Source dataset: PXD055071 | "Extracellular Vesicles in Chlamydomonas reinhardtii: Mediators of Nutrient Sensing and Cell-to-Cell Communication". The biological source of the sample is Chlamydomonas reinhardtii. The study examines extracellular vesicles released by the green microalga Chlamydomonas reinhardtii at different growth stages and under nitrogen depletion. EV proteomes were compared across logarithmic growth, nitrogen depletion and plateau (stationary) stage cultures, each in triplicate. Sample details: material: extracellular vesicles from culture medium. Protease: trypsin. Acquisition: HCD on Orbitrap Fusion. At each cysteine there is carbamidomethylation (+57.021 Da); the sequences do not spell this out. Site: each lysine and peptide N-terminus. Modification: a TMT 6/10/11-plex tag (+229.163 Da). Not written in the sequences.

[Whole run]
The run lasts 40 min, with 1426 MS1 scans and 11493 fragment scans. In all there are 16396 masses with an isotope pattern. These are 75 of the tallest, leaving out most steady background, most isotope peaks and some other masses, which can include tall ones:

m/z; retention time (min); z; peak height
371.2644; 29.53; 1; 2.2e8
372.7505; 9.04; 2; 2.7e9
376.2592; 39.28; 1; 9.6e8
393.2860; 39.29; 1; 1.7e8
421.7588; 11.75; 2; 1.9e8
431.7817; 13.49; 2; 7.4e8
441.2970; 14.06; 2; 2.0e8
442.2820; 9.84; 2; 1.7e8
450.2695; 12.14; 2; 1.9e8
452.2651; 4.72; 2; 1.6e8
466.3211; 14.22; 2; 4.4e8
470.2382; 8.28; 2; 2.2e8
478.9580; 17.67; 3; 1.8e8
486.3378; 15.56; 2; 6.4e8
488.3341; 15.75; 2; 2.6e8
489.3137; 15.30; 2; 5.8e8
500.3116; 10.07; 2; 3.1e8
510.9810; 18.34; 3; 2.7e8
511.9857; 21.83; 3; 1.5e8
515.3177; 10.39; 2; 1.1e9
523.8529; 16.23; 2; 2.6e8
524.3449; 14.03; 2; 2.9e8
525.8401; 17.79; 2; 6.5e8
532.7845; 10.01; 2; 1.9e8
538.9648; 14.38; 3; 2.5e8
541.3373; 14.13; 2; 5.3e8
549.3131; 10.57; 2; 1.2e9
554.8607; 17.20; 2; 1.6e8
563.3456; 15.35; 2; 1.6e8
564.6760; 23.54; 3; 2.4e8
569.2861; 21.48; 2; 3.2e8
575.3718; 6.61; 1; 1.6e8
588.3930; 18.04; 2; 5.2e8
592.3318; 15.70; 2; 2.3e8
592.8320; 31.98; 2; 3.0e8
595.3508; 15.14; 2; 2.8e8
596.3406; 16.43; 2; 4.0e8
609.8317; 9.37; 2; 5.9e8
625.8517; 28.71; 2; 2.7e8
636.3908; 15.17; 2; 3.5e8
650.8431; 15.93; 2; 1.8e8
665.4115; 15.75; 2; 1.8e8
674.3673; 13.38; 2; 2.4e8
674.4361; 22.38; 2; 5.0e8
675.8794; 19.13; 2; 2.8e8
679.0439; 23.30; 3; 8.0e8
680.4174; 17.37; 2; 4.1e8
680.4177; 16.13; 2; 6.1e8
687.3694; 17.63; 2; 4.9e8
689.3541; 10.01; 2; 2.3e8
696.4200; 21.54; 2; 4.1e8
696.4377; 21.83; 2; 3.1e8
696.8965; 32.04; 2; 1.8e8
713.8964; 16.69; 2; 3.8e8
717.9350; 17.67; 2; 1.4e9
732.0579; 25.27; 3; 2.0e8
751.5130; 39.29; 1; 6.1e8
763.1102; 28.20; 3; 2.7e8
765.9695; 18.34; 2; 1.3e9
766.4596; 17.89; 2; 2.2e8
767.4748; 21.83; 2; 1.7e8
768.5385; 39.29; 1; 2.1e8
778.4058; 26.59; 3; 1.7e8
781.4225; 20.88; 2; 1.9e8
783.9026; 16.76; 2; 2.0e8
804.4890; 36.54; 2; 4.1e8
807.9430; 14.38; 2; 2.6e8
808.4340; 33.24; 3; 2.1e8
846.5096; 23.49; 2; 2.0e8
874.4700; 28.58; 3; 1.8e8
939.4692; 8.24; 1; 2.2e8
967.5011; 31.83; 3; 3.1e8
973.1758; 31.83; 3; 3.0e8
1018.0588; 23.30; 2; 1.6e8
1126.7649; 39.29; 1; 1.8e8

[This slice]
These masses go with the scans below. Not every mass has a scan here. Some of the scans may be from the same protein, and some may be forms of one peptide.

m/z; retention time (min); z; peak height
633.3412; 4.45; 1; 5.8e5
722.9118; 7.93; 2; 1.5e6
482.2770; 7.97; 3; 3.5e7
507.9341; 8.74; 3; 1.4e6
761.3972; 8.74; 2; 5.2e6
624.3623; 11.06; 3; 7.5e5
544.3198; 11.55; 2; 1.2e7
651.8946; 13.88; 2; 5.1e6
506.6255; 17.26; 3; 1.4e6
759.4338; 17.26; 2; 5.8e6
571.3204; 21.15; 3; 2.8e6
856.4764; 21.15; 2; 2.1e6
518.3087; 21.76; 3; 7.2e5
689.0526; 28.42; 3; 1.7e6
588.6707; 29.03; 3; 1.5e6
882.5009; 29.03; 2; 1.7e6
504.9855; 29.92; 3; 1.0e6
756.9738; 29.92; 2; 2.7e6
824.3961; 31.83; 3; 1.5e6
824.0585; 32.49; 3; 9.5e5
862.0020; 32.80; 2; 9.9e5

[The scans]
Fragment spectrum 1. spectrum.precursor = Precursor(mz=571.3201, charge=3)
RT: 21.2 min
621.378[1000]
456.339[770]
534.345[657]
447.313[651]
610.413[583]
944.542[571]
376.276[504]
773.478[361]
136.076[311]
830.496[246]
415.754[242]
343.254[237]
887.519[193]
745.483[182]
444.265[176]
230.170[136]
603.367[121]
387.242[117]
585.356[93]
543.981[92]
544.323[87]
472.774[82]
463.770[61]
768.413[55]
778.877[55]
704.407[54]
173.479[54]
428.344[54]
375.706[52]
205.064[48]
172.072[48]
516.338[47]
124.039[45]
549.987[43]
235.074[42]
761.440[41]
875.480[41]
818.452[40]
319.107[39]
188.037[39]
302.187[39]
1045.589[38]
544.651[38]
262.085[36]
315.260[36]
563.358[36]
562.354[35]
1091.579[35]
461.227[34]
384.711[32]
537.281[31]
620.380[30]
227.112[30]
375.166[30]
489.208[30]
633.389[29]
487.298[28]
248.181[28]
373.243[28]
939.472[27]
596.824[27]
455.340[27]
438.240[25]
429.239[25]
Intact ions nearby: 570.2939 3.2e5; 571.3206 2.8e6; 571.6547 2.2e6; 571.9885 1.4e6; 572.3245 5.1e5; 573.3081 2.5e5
Marked peaks:
ion	m/z
y1 +K	376.276
y2 +A	447.313
y3 +S	534.345
y4 +S	621.378
y5 +M[Oxidation]	768.413
y5++	384.711
y8 +GGG	939.472
b1 +I	343.254
b2 +I	456.339
b4 +PG	610.413
b5 +Y	773.478
b6 +G	830.496
b7 +G	887.519
b8 +G	944.542
b9 +M[Oxidation]	1091.579
y3-H2O	516.338
y4-H2O	603.367
y4-H2O++	302.187
y5-H2O++	375.706
y6-CH4SO	761.440
y8-CH4SO	875.480
a1	315.260
a2	428.344
a5	745.483
p-CH4SO+++	549.987
internal-GGG	172.072
internal-GM[Oxidation]	205.064
internal-M[Oxidation]S	235.074
internal-GGM[Oxidation]	262.085
internal-GGGM[Oxidation]	319.107
internal-PGYG	375.166
internal-PGYGGG	489.208
Y immonium	136.076
tag ion	230.170
Peptide: IIPGYGGGM[Oxidation]SSAK - 99%

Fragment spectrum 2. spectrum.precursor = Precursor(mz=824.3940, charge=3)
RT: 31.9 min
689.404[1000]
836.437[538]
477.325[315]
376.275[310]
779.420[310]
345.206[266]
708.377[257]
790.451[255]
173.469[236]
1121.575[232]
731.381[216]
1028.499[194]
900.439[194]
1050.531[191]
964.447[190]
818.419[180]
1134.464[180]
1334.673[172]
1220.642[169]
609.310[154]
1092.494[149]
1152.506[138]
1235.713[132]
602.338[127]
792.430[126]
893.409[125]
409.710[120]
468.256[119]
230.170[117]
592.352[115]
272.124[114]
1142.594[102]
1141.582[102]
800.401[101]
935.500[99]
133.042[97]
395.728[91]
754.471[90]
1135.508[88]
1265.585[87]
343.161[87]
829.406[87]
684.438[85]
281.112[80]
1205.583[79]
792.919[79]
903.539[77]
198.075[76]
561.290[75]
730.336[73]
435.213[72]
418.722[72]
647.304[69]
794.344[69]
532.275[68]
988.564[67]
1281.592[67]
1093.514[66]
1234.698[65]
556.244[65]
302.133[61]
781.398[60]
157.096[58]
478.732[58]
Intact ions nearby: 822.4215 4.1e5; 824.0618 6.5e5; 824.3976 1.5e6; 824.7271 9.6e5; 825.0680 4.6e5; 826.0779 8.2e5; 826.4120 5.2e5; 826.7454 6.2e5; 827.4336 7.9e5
Marked peaks:
ion	m/z
y4	532.275
y5 +D	647.304
y6 +M[Oxidation]	794.344
y7 +V	893.409
y8 +A	964.447
y9 +Q	1092.494
y10 +I	1205.583
b4	602.338
b5 +E	731.381
b6 +S	818.419
b9 +CSS	1152.506
b10 +L	1265.585
y6-CH4SO	730.336
y7-CH4SO	829.406
b6-H2O	800.401
C(cam) immonium	133.042
tag ion	230.170
Peptide: AATEESCSSLIQAVM[Oxidation]DEVER as its M+1 isotope - 99%

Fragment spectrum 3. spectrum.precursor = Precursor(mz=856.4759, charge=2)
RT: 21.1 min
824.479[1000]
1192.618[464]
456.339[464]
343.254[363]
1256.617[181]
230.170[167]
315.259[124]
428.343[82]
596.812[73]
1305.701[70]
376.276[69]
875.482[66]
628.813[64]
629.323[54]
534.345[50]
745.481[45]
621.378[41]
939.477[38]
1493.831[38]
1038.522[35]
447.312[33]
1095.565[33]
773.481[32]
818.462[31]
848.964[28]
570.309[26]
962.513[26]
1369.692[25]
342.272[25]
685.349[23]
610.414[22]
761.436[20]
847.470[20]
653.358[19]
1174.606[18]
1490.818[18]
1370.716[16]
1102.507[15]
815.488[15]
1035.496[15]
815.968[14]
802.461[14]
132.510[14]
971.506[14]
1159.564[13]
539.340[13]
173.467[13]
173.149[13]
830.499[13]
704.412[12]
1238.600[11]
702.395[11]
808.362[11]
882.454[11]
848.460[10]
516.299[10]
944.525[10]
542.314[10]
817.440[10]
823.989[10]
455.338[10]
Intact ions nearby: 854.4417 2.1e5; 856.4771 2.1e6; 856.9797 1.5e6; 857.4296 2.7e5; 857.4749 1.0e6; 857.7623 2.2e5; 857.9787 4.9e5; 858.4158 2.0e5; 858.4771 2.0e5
The same neutral mass as scan 1, in a different charge state and at about the same time. Recurring here: that scan's b4, b5, b6, y1, y2, y3, y4 and y8.
Marked peaks:
ion	m/z
y1 +K	376.276
y2 +A	447.312
y3 +S	534.345
y4 +S	621.378
y7 +GGM[Oxidation]	882.454
y8 +G	939.477
y10 +GY	1159.564
y11 +P	1256.617
y11++	628.813
y12 +I	1369.692
y12++	685.349
b1 +I	343.254
b2 +I	456.339
b4 +PG	610.414
b5 +Y	773.481
b6 +G	830.499
y5-CH4SO	704.412
y6-CH4SO	761.436
y7-CH4SO	818.462
y8-CH4SO	875.482
y10-CH4SO	1095.565
y11-CH4SO	1192.618
y11-H2O	1238.600
y11-CH4SO++	596.812
y12-CH4SO	1305.701
y12-CH4SO++	653.358
a1	315.259
a2	428.343
a5	745.481
p-CH4SO++	824.479
p-H2O++	847.470
tag ion	230.170
Peptide: IIPGYGGGM[Oxidation]SSAK - 99%

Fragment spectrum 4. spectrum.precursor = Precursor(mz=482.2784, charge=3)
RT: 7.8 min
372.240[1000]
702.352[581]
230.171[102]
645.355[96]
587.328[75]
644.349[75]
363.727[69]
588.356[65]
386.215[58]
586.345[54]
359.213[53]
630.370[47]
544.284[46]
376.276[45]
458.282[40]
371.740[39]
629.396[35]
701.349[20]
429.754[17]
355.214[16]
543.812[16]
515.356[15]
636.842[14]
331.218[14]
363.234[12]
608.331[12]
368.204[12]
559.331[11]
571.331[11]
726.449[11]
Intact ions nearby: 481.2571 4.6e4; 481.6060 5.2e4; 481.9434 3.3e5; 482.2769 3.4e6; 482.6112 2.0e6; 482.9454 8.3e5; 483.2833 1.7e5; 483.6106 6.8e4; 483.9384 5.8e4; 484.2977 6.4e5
Marked peaks:
ion	m/z
y1 +K	376.276
y4++ +PNR	372.240
y5++ +D	429.754
y7++ +VE	543.812
b1 +E	359.213
b2 +V	458.282
b3 +E	587.328
b4 +D	702.352
y2-NH3	515.356
y3-NH3	629.396
y4-NH3	726.449
y4-NH3++	363.727
a1	331.218
a3	559.331
internal-PNR	368.204
tag ion	230.171
Peptide: EVEDPNRK - 98%

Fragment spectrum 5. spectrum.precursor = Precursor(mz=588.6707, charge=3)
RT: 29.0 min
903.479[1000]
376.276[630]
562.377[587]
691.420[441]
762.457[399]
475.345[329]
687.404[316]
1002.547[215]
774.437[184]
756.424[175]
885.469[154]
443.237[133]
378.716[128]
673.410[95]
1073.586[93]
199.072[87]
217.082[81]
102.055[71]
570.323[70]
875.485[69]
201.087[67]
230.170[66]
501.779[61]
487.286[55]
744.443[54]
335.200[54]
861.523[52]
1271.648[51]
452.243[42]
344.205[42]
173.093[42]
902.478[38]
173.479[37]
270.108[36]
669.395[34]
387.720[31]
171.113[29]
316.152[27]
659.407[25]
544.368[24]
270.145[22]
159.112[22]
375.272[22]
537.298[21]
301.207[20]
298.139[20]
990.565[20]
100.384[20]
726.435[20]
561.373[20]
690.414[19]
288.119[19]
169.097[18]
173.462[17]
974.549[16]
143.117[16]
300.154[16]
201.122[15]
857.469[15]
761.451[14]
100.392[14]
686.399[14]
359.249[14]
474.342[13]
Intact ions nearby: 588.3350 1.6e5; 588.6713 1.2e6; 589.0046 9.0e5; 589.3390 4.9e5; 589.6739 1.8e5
Marked peaks:
ion	m/z
y1 +K	376.276
y2 +V	475.345
y3 +S	562.377
y4 +E	691.420
y5 +A	762.457
y6 +V	861.523
y7 +E	990.565
b1 +A	301.207
b2 +W	487.286
b4 +TV	687.404
b5 +S	774.437
b6 +E	903.479
b7 +V	1002.547
b8 +A	1073.586
y1-NH3	359.249
y3-H2O	544.368
y4-H2O	673.410
y5-H2O	744.443
b3-H2O	570.323
b4-H2O	669.395
b5-H2O	756.424
b6-H2O	885.469
b10-H2O	1271.648
a4	659.407
a6	875.485
a7	974.549
internal-VA-CO	143.117
internal-VA	171.113
internal-AE-CO	173.093
internal-SE-H2O	199.072
internal-AE	201.087
internal-TV	201.122
internal-SE	217.082
internal-AES-H2O	270.108
internal-AES	288.119
internal-VSE-H2O	298.139
internal-EVA	300.154
internal-VSE	316.152
E immonium	102.055
tag ion	230.170
Peptide: AWTVSEVAESVK - 99%

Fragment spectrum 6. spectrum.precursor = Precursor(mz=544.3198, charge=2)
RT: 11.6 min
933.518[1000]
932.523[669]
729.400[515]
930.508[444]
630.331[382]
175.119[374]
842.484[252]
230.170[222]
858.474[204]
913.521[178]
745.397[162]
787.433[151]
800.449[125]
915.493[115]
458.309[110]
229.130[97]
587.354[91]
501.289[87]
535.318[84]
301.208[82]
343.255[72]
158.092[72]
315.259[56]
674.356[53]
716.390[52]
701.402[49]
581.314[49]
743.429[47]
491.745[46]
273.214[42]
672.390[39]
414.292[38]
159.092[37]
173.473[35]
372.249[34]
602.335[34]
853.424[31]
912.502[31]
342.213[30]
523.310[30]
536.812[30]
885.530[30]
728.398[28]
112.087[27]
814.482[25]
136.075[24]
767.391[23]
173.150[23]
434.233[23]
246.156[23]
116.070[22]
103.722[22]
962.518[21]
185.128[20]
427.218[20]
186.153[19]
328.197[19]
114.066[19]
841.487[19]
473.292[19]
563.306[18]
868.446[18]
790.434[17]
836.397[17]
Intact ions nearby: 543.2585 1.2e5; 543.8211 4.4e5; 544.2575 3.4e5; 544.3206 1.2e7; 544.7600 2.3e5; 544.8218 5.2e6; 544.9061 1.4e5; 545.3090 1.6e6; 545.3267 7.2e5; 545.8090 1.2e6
Marked peaks:
ion	m/z
y1 +R	175.119
y2 +A	246.156
y4 +VI	458.309
y5 +E	587.354
y6 +E	716.390
y7 +A	787.433
b1 +A	301.208
b2 +A	372.249
b3 +E	501.289
b4 +E	630.331
b5 +V	729.400
b6 +I	842.484
b7 +A	913.521
y1-NH3	158.092
y2-NH3	229.130
y3-NH3	342.213
a1	273.214
a3	473.292
a4	602.335
a5	701.402
a7	885.530
p-H2O++	535.318
R-NH3 immonium	112.087
tag ion	230.170
Peptide: AAEEVIAR - 99%

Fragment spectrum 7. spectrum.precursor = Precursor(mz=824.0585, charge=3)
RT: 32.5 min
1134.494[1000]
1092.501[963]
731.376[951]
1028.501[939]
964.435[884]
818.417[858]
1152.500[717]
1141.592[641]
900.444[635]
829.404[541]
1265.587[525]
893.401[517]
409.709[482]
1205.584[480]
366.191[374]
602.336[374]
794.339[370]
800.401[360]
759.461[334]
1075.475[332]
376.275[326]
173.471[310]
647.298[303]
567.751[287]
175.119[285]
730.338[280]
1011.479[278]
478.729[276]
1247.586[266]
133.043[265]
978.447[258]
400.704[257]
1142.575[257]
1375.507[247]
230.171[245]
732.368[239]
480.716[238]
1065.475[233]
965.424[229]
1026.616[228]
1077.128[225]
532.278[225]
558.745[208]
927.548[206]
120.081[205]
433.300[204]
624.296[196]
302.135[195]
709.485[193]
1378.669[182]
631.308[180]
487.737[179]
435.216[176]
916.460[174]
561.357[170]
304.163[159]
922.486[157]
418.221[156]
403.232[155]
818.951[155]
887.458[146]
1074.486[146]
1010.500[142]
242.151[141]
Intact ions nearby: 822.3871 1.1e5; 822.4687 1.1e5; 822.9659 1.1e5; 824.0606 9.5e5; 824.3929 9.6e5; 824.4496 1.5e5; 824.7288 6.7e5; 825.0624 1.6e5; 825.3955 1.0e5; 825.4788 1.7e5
Marked peaks:
ion	m/z
y1 +R	175.119
y2 +E	304.163
y3 +V	403.232
y4 +E	532.278
y5 +D	647.298
y6 +M[Oxidation]	794.339
y7 +V	893.401
y8 +A	964.435
y9 +Q	1092.501
y10 +I	1205.584
b4	602.336
b5 +E	731.376
b6 +S	818.417
b7 +C	978.447
b8 +S	1065.475
b9 +S	1152.500
b10 +L	1265.587
b11 +I	1378.669
y6-CH4SO	730.338
y7-CH4SO	829.404
y8-CH4SO	900.444
y9-CH4SO	1028.501
y9-H2O	1074.486
y9-NH3	1075.475
y10-CH4SO	1141.592
b6-H2O	800.401
b9-H2O	1134.494
b10-H2O	1247.586
internal-IQ	242.151
internal-ATE	302.135
C(cam) immonium	133.043
tag ion	230.171
Peptide: AATEESCSSLIQAVM[Oxidation]DEVER - 99%

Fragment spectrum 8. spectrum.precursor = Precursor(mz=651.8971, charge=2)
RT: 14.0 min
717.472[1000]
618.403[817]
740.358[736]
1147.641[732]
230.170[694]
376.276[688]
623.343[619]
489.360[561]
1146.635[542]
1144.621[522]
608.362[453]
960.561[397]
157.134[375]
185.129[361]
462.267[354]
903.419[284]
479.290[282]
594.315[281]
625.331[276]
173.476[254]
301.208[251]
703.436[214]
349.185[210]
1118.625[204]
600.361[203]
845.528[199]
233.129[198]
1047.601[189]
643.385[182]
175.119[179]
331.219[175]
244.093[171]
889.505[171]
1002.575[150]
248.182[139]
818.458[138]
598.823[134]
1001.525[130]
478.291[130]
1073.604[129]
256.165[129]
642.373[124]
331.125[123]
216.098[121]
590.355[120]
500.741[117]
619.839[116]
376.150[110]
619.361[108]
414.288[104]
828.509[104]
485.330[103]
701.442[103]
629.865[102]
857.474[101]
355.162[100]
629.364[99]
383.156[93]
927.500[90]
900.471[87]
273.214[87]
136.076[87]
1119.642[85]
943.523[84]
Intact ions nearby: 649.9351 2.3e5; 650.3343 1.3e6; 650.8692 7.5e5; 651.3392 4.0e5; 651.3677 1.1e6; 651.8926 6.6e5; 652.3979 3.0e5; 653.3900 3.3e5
Marked peaks:
ion	m/z
y1 +K	376.276
y5	703.436
y6 +D	818.458
y7 +A	889.505
y8 +L	1002.575
b1 +A	301.208
b2 +L	414.288
b3 +A	485.330
b4 +D	600.361
b8	927.500
a1	273.214
p-NH3++	643.385
tag ion	230.170
Peptide: ALADAANAK - 40%

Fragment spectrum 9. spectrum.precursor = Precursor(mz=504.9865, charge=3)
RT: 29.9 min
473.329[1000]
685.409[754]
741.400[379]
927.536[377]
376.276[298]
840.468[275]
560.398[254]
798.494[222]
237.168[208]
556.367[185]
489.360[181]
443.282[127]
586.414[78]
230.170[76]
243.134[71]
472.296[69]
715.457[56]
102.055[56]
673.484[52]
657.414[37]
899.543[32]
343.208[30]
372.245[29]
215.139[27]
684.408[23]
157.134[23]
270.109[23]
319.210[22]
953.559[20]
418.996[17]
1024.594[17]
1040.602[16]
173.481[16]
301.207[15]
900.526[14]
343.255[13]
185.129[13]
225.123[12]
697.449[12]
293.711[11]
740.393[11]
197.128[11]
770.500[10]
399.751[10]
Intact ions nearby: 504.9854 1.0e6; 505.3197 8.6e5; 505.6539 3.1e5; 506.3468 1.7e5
Marked peaks:
ion	m/z
y1 +K	376.276
y2 +L	489.360
y3 +A	560.398
y4 +I	673.484
b1 +L	343.255
b2 +E	472.296
b5 +PGD	741.400
b6 +V	840.468
b7 +I	953.559
b8 +A	1024.594
internal-PGD	270.109
E immonium	102.055
tag ion	230.170
Peptide: LEPGDVIALK - 99%

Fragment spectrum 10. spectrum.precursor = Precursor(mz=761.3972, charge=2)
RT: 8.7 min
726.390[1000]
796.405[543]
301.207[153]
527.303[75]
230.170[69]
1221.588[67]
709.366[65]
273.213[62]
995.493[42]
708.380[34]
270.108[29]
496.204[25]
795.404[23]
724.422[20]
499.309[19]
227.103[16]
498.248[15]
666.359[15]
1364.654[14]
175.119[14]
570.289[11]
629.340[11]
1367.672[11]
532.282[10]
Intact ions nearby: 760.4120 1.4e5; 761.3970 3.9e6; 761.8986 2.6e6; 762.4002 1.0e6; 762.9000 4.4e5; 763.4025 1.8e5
Marked peaks:
ion	m/z
y1 +R	175.119
y5	532.282
y6 +P	629.340
y7 +P	726.390
y10 +PGD	995.493
y10++	498.248
y12 +PE	1221.588
b1 +A	301.207
b3 +PE	527.303
b6 +PGD	796.405
y7-H2O	708.380
y7-NH3	709.366
a1	273.213
a3	499.309
internal-PE	227.103
internal-PGD	270.108
internal-PEPGD	496.204
tag ion	230.170
Peptide: APEPGDPPGQATR - 99%

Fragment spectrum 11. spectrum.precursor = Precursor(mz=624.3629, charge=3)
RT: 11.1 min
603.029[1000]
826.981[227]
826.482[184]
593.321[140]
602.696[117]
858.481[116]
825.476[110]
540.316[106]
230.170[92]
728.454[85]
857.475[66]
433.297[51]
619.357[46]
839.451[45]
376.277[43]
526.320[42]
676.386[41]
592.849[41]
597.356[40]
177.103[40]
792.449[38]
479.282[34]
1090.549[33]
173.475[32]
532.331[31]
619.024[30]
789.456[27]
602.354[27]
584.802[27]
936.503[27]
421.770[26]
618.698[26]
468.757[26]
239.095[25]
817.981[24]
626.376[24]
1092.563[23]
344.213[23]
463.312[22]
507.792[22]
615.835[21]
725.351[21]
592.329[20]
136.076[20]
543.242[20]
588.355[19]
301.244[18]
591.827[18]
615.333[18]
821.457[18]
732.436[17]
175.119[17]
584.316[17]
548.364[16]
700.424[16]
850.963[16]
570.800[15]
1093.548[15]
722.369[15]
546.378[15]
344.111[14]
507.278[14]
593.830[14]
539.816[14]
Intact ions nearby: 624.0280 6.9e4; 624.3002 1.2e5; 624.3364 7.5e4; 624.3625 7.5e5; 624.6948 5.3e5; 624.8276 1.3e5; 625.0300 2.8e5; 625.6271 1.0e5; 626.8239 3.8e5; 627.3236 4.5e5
Marked peaks:
ion	m/z
y1 +K	376.277
y3 +AT	548.364
y5 +PM[Oxidation]	792.449
b1 +N	344.213
b2 +Y	507.278
b4 +NT	722.369
b5++ +K	540.316
y5-CH4SO	728.454
a2	479.282
a3	593.321
p-CH4SO+++	603.029
Y immonium	136.076
tag ion	230.170
Peptide: NYNTKPM[Oxidation]ATK - 90%

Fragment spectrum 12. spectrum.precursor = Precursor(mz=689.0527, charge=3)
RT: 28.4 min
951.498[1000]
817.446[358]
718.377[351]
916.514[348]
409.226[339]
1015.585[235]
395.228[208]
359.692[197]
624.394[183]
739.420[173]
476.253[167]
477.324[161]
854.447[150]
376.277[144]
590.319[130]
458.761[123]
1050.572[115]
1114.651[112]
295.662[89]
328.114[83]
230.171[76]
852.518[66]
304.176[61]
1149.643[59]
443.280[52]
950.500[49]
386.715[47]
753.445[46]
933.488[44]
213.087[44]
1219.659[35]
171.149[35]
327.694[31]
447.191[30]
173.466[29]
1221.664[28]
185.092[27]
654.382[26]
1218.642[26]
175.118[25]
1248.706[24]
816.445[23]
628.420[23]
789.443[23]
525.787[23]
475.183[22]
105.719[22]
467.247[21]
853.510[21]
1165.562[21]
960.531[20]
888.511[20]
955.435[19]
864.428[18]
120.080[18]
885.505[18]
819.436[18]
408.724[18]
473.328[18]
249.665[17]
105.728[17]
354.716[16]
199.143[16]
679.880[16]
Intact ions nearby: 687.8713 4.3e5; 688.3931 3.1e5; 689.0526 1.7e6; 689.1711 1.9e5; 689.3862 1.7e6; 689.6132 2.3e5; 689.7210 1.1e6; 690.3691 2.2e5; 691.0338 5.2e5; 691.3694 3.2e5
Marked peaks:
ion	m/z
y1 +K	376.277
y2 +T	477.324
y3 +F	624.394
y4 +D	739.420
y5 +D	854.447
y6 +P	951.498
y6++	476.253
y7 +V	1050.572
y7++	525.787
y8 +V	1149.643
y9 +V	1248.706
b2 +NV	443.280
b3 +M[Oxidation]	590.319
b4 +Q	718.377
b5 +V	817.446
b6 +V	916.514
b7 +V	1015.585
b8 +V	1114.651
y6-H2O	933.488
y6-H2O++	467.247
b4-CH4SO	654.382
b5-CH4SO	753.445
b6-CH4SO	852.518
internal-VV-CO	171.149
internal-PD-CO	185.092
internal-VV	199.143
internal-PD	213.087
internal-PDD	328.114
internal-PDDF	475.183
F immonium	120.080
tag ion	230.171
Peptide: NVM[Oxidation]QVVVVPDDFTK - 99%

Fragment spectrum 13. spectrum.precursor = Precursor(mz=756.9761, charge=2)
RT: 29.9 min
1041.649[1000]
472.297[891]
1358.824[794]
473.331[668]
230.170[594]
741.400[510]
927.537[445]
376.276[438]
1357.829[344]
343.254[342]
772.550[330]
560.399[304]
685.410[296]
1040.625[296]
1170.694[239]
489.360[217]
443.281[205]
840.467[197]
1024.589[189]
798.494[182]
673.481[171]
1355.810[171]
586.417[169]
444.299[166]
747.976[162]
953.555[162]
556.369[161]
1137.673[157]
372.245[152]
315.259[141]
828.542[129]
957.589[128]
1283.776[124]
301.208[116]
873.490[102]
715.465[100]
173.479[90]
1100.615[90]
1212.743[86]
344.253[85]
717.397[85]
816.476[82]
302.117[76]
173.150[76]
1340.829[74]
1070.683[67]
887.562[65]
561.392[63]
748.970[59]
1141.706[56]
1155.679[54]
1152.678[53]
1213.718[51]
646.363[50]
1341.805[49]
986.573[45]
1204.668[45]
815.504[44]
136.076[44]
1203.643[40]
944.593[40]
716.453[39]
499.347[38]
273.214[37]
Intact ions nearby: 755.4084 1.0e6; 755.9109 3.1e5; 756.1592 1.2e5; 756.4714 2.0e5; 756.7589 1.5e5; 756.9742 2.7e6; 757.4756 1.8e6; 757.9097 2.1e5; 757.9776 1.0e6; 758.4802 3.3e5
The same neutral mass as scan 9, at another charge and at about the same time. Recurring here: scan 9's b5, b6, b7, b8, y1, y2, y3 and y4.
Marked peaks:
ion	m/z
y1 +K	376.276
y2 +L	489.360
y3 +A	560.399
y4 +I	673.481
y5 +V	772.550
y7 +GD	944.593
y8 +P	1041.649
y9 +E	1170.694
b1 +L	343.254
b2 +E	472.297
b5 +PGD	741.400
b6 +V	840.467
b7 +I	953.555
b8 +A	1024.589
b9 +L	1137.673
y9-H2O	1152.678
a1	315.259
p-H2O++	747.976
tag ion	230.170
Peptide: LEPGDVIALK - 99%

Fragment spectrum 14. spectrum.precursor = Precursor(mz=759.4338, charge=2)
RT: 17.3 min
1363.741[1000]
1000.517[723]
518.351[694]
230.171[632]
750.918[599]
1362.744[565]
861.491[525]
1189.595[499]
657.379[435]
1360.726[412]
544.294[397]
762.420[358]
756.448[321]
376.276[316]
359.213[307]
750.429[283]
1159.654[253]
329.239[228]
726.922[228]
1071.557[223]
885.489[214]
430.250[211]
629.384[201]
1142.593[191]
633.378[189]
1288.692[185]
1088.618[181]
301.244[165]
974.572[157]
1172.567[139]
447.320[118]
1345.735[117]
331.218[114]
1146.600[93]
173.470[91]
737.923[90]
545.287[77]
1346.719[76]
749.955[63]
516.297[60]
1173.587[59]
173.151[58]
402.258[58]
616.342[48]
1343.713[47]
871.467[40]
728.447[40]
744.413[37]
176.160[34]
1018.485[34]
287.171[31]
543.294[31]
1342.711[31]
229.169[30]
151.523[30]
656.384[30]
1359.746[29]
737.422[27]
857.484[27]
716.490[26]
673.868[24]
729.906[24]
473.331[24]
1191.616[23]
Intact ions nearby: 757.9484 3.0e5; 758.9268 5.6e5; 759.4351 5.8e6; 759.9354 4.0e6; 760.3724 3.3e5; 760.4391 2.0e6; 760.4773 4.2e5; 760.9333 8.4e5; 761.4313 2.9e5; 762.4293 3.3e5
Marked peaks:
ion	m/z
y1 +K	376.276
y3 +AA	518.351
y4 +D	633.378
y5 +E	762.420
y6 +V	861.491
y7 +I	974.572
y8 +N	1088.618
y9 +A	1159.654
b1 +E	359.213
b2 +A	430.250
b3 +N	544.294
b4 +I	657.379
b5 +V	756.448
b6 +E	885.489
b7 +D	1000.517
b8 +A	1071.557
b9 +A	1142.593
y5-H2O	744.413
a1	331.218
a2	402.258
a3	516.297
a4	629.384
a5	728.447
p-H2O++	750.429
p-NH3++	750.918
tag ion	230.171
Peptide: EANIVEDAAK - 99%

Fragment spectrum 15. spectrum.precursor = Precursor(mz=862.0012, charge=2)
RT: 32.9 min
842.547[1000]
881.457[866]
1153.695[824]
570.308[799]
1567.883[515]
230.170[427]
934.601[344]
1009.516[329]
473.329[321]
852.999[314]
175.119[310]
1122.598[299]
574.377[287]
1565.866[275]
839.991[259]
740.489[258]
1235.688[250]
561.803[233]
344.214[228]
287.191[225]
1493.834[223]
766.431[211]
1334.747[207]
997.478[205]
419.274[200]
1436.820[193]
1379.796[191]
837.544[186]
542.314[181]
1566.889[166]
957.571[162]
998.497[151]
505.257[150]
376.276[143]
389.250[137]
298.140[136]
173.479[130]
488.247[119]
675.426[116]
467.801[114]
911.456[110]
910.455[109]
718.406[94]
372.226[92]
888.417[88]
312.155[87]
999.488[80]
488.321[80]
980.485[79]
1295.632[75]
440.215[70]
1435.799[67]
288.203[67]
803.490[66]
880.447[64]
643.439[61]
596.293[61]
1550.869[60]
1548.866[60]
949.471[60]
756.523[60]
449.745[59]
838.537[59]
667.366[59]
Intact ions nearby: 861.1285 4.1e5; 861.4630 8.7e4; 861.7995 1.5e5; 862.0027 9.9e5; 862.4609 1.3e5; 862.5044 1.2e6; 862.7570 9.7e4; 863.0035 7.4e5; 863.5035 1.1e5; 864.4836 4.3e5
Marked peaks:
ion	m/z
y1 +R	175.119
y2 +L	288.203
y3 +T	389.250
y4 +V	488.321
y7 +QLL	842.547
y8 +D	957.571
y10 +PV	1153.695
y12 +PE	1379.796
y13 +G	1436.820
b1 +G	287.191
b2 +G	344.214
b4 +PE	570.308
b5 +P	667.366
b6 +V	766.431
b7 +D	881.457
b8 +Q	1009.516
b9 +L	1122.598
b10 +L	1235.688
b11 +V	1334.747
b12 +T	1435.799
b13 +L	1548.866
y3-NH3	372.226
a4	542.314
p-H2O++	852.999
internal-PVD	312.155
internal-PVDQ	440.215
tag ion	230.170
Peptide: GGPEPVDQLLVTLR - 99%

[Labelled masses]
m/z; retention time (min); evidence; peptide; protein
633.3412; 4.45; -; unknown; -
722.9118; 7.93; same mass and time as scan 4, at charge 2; EVEDPNRK; MIR domain-containing protein (A0A2K3CTW4)
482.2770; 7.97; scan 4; EVEDPNRK; MIR domain-containing protein (A0A2K3CTW4)
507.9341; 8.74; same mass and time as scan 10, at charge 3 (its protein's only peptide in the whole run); APEPGDPPGQATR; SM/Sec1-family protein (A0A2K3D7R4) (rests on one peptide)
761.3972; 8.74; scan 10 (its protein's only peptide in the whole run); APEPGDPPGQATR; SM/Sec1-family protein (A0A2K3D7R4) (rests on one peptide)
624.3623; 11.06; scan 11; NYNTKPM[Oxidation]ATK; MIR domain-containing protein (A0A2K3CTW4)
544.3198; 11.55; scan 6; AAEEVIAR; MIR domain-containing protein (A0A2K3CTW4)
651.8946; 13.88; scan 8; ALADAANAK (only a guess); MIR domain-containing protein (A0A2K3CTW4), if the peptide is right
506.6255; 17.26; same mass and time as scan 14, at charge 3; EANIVEDAAK; MIR domain-containing protein (A0A2K3CTW4)
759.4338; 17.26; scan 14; EANIVEDAAK; MIR domain-containing protein (A0A2K3CTW4)
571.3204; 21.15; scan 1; IIPGYGGGM[Oxidation]SSAK; Uncharacterized protein (A0A2K3DQI2)
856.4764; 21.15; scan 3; IIPGYGGGM[Oxidation]SSAK; Uncharacterized protein (A0A2K3DQI2)
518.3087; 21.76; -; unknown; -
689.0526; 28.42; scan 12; NVM[Oxidation]QVVVVPDDFTK; MIR domain-containing protein (A0A2K3CTW4)
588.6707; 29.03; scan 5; AWTVSEVAESVK; Uncharacterized protein (A0A2K3DQI2)
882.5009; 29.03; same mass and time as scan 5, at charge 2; AWTVSEVAESVK; Uncharacterized protein (A0A2K3DQI2)
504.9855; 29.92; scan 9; LEPGDVIALK; MIR domain-containing protein (A0A2K3CTW4)
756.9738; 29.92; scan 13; LEPGDVIALK; MIR domain-containing protein (A0A2K3CTW4)
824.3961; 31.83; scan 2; AATEESCSSLIQAVM[Oxidation]DEVER as its M+1 isotope; MIR domain-containing protein (A0A2K3CTW4)
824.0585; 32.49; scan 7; AATEESCSSLIQAVM[Oxidation]DEVER; MIR domain-containing protein (A0A2K3CTW4)
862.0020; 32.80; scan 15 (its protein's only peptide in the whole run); GGPEPVDQLLVTLR; Glycoside hydrolase family 42 N-terminal domain-containing protein (A0A2K3E3L8) (rests on one peptide)

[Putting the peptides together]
- Scans 1, 3 and 5: 2 peptides of Uncharacterized protein (CHLRE_06g294950v5, A0A2K3DQI2). These scans cover residues 177-188 and 258-270 of its 374 residues.
- Scans 2, 4, 6, 7, 9, 11, 12, 13 and 14: 7 peptides of MIR domain-containing protein (CHLRE_16g665450v5, A0A2K3CTW4). These scans cover residues 218-227, 555-568, 1260-1267, 1450-1457, 1741-1760, 1864-1873 and 2159-2168 of its 3210 residues. Scan 8 may belong here too.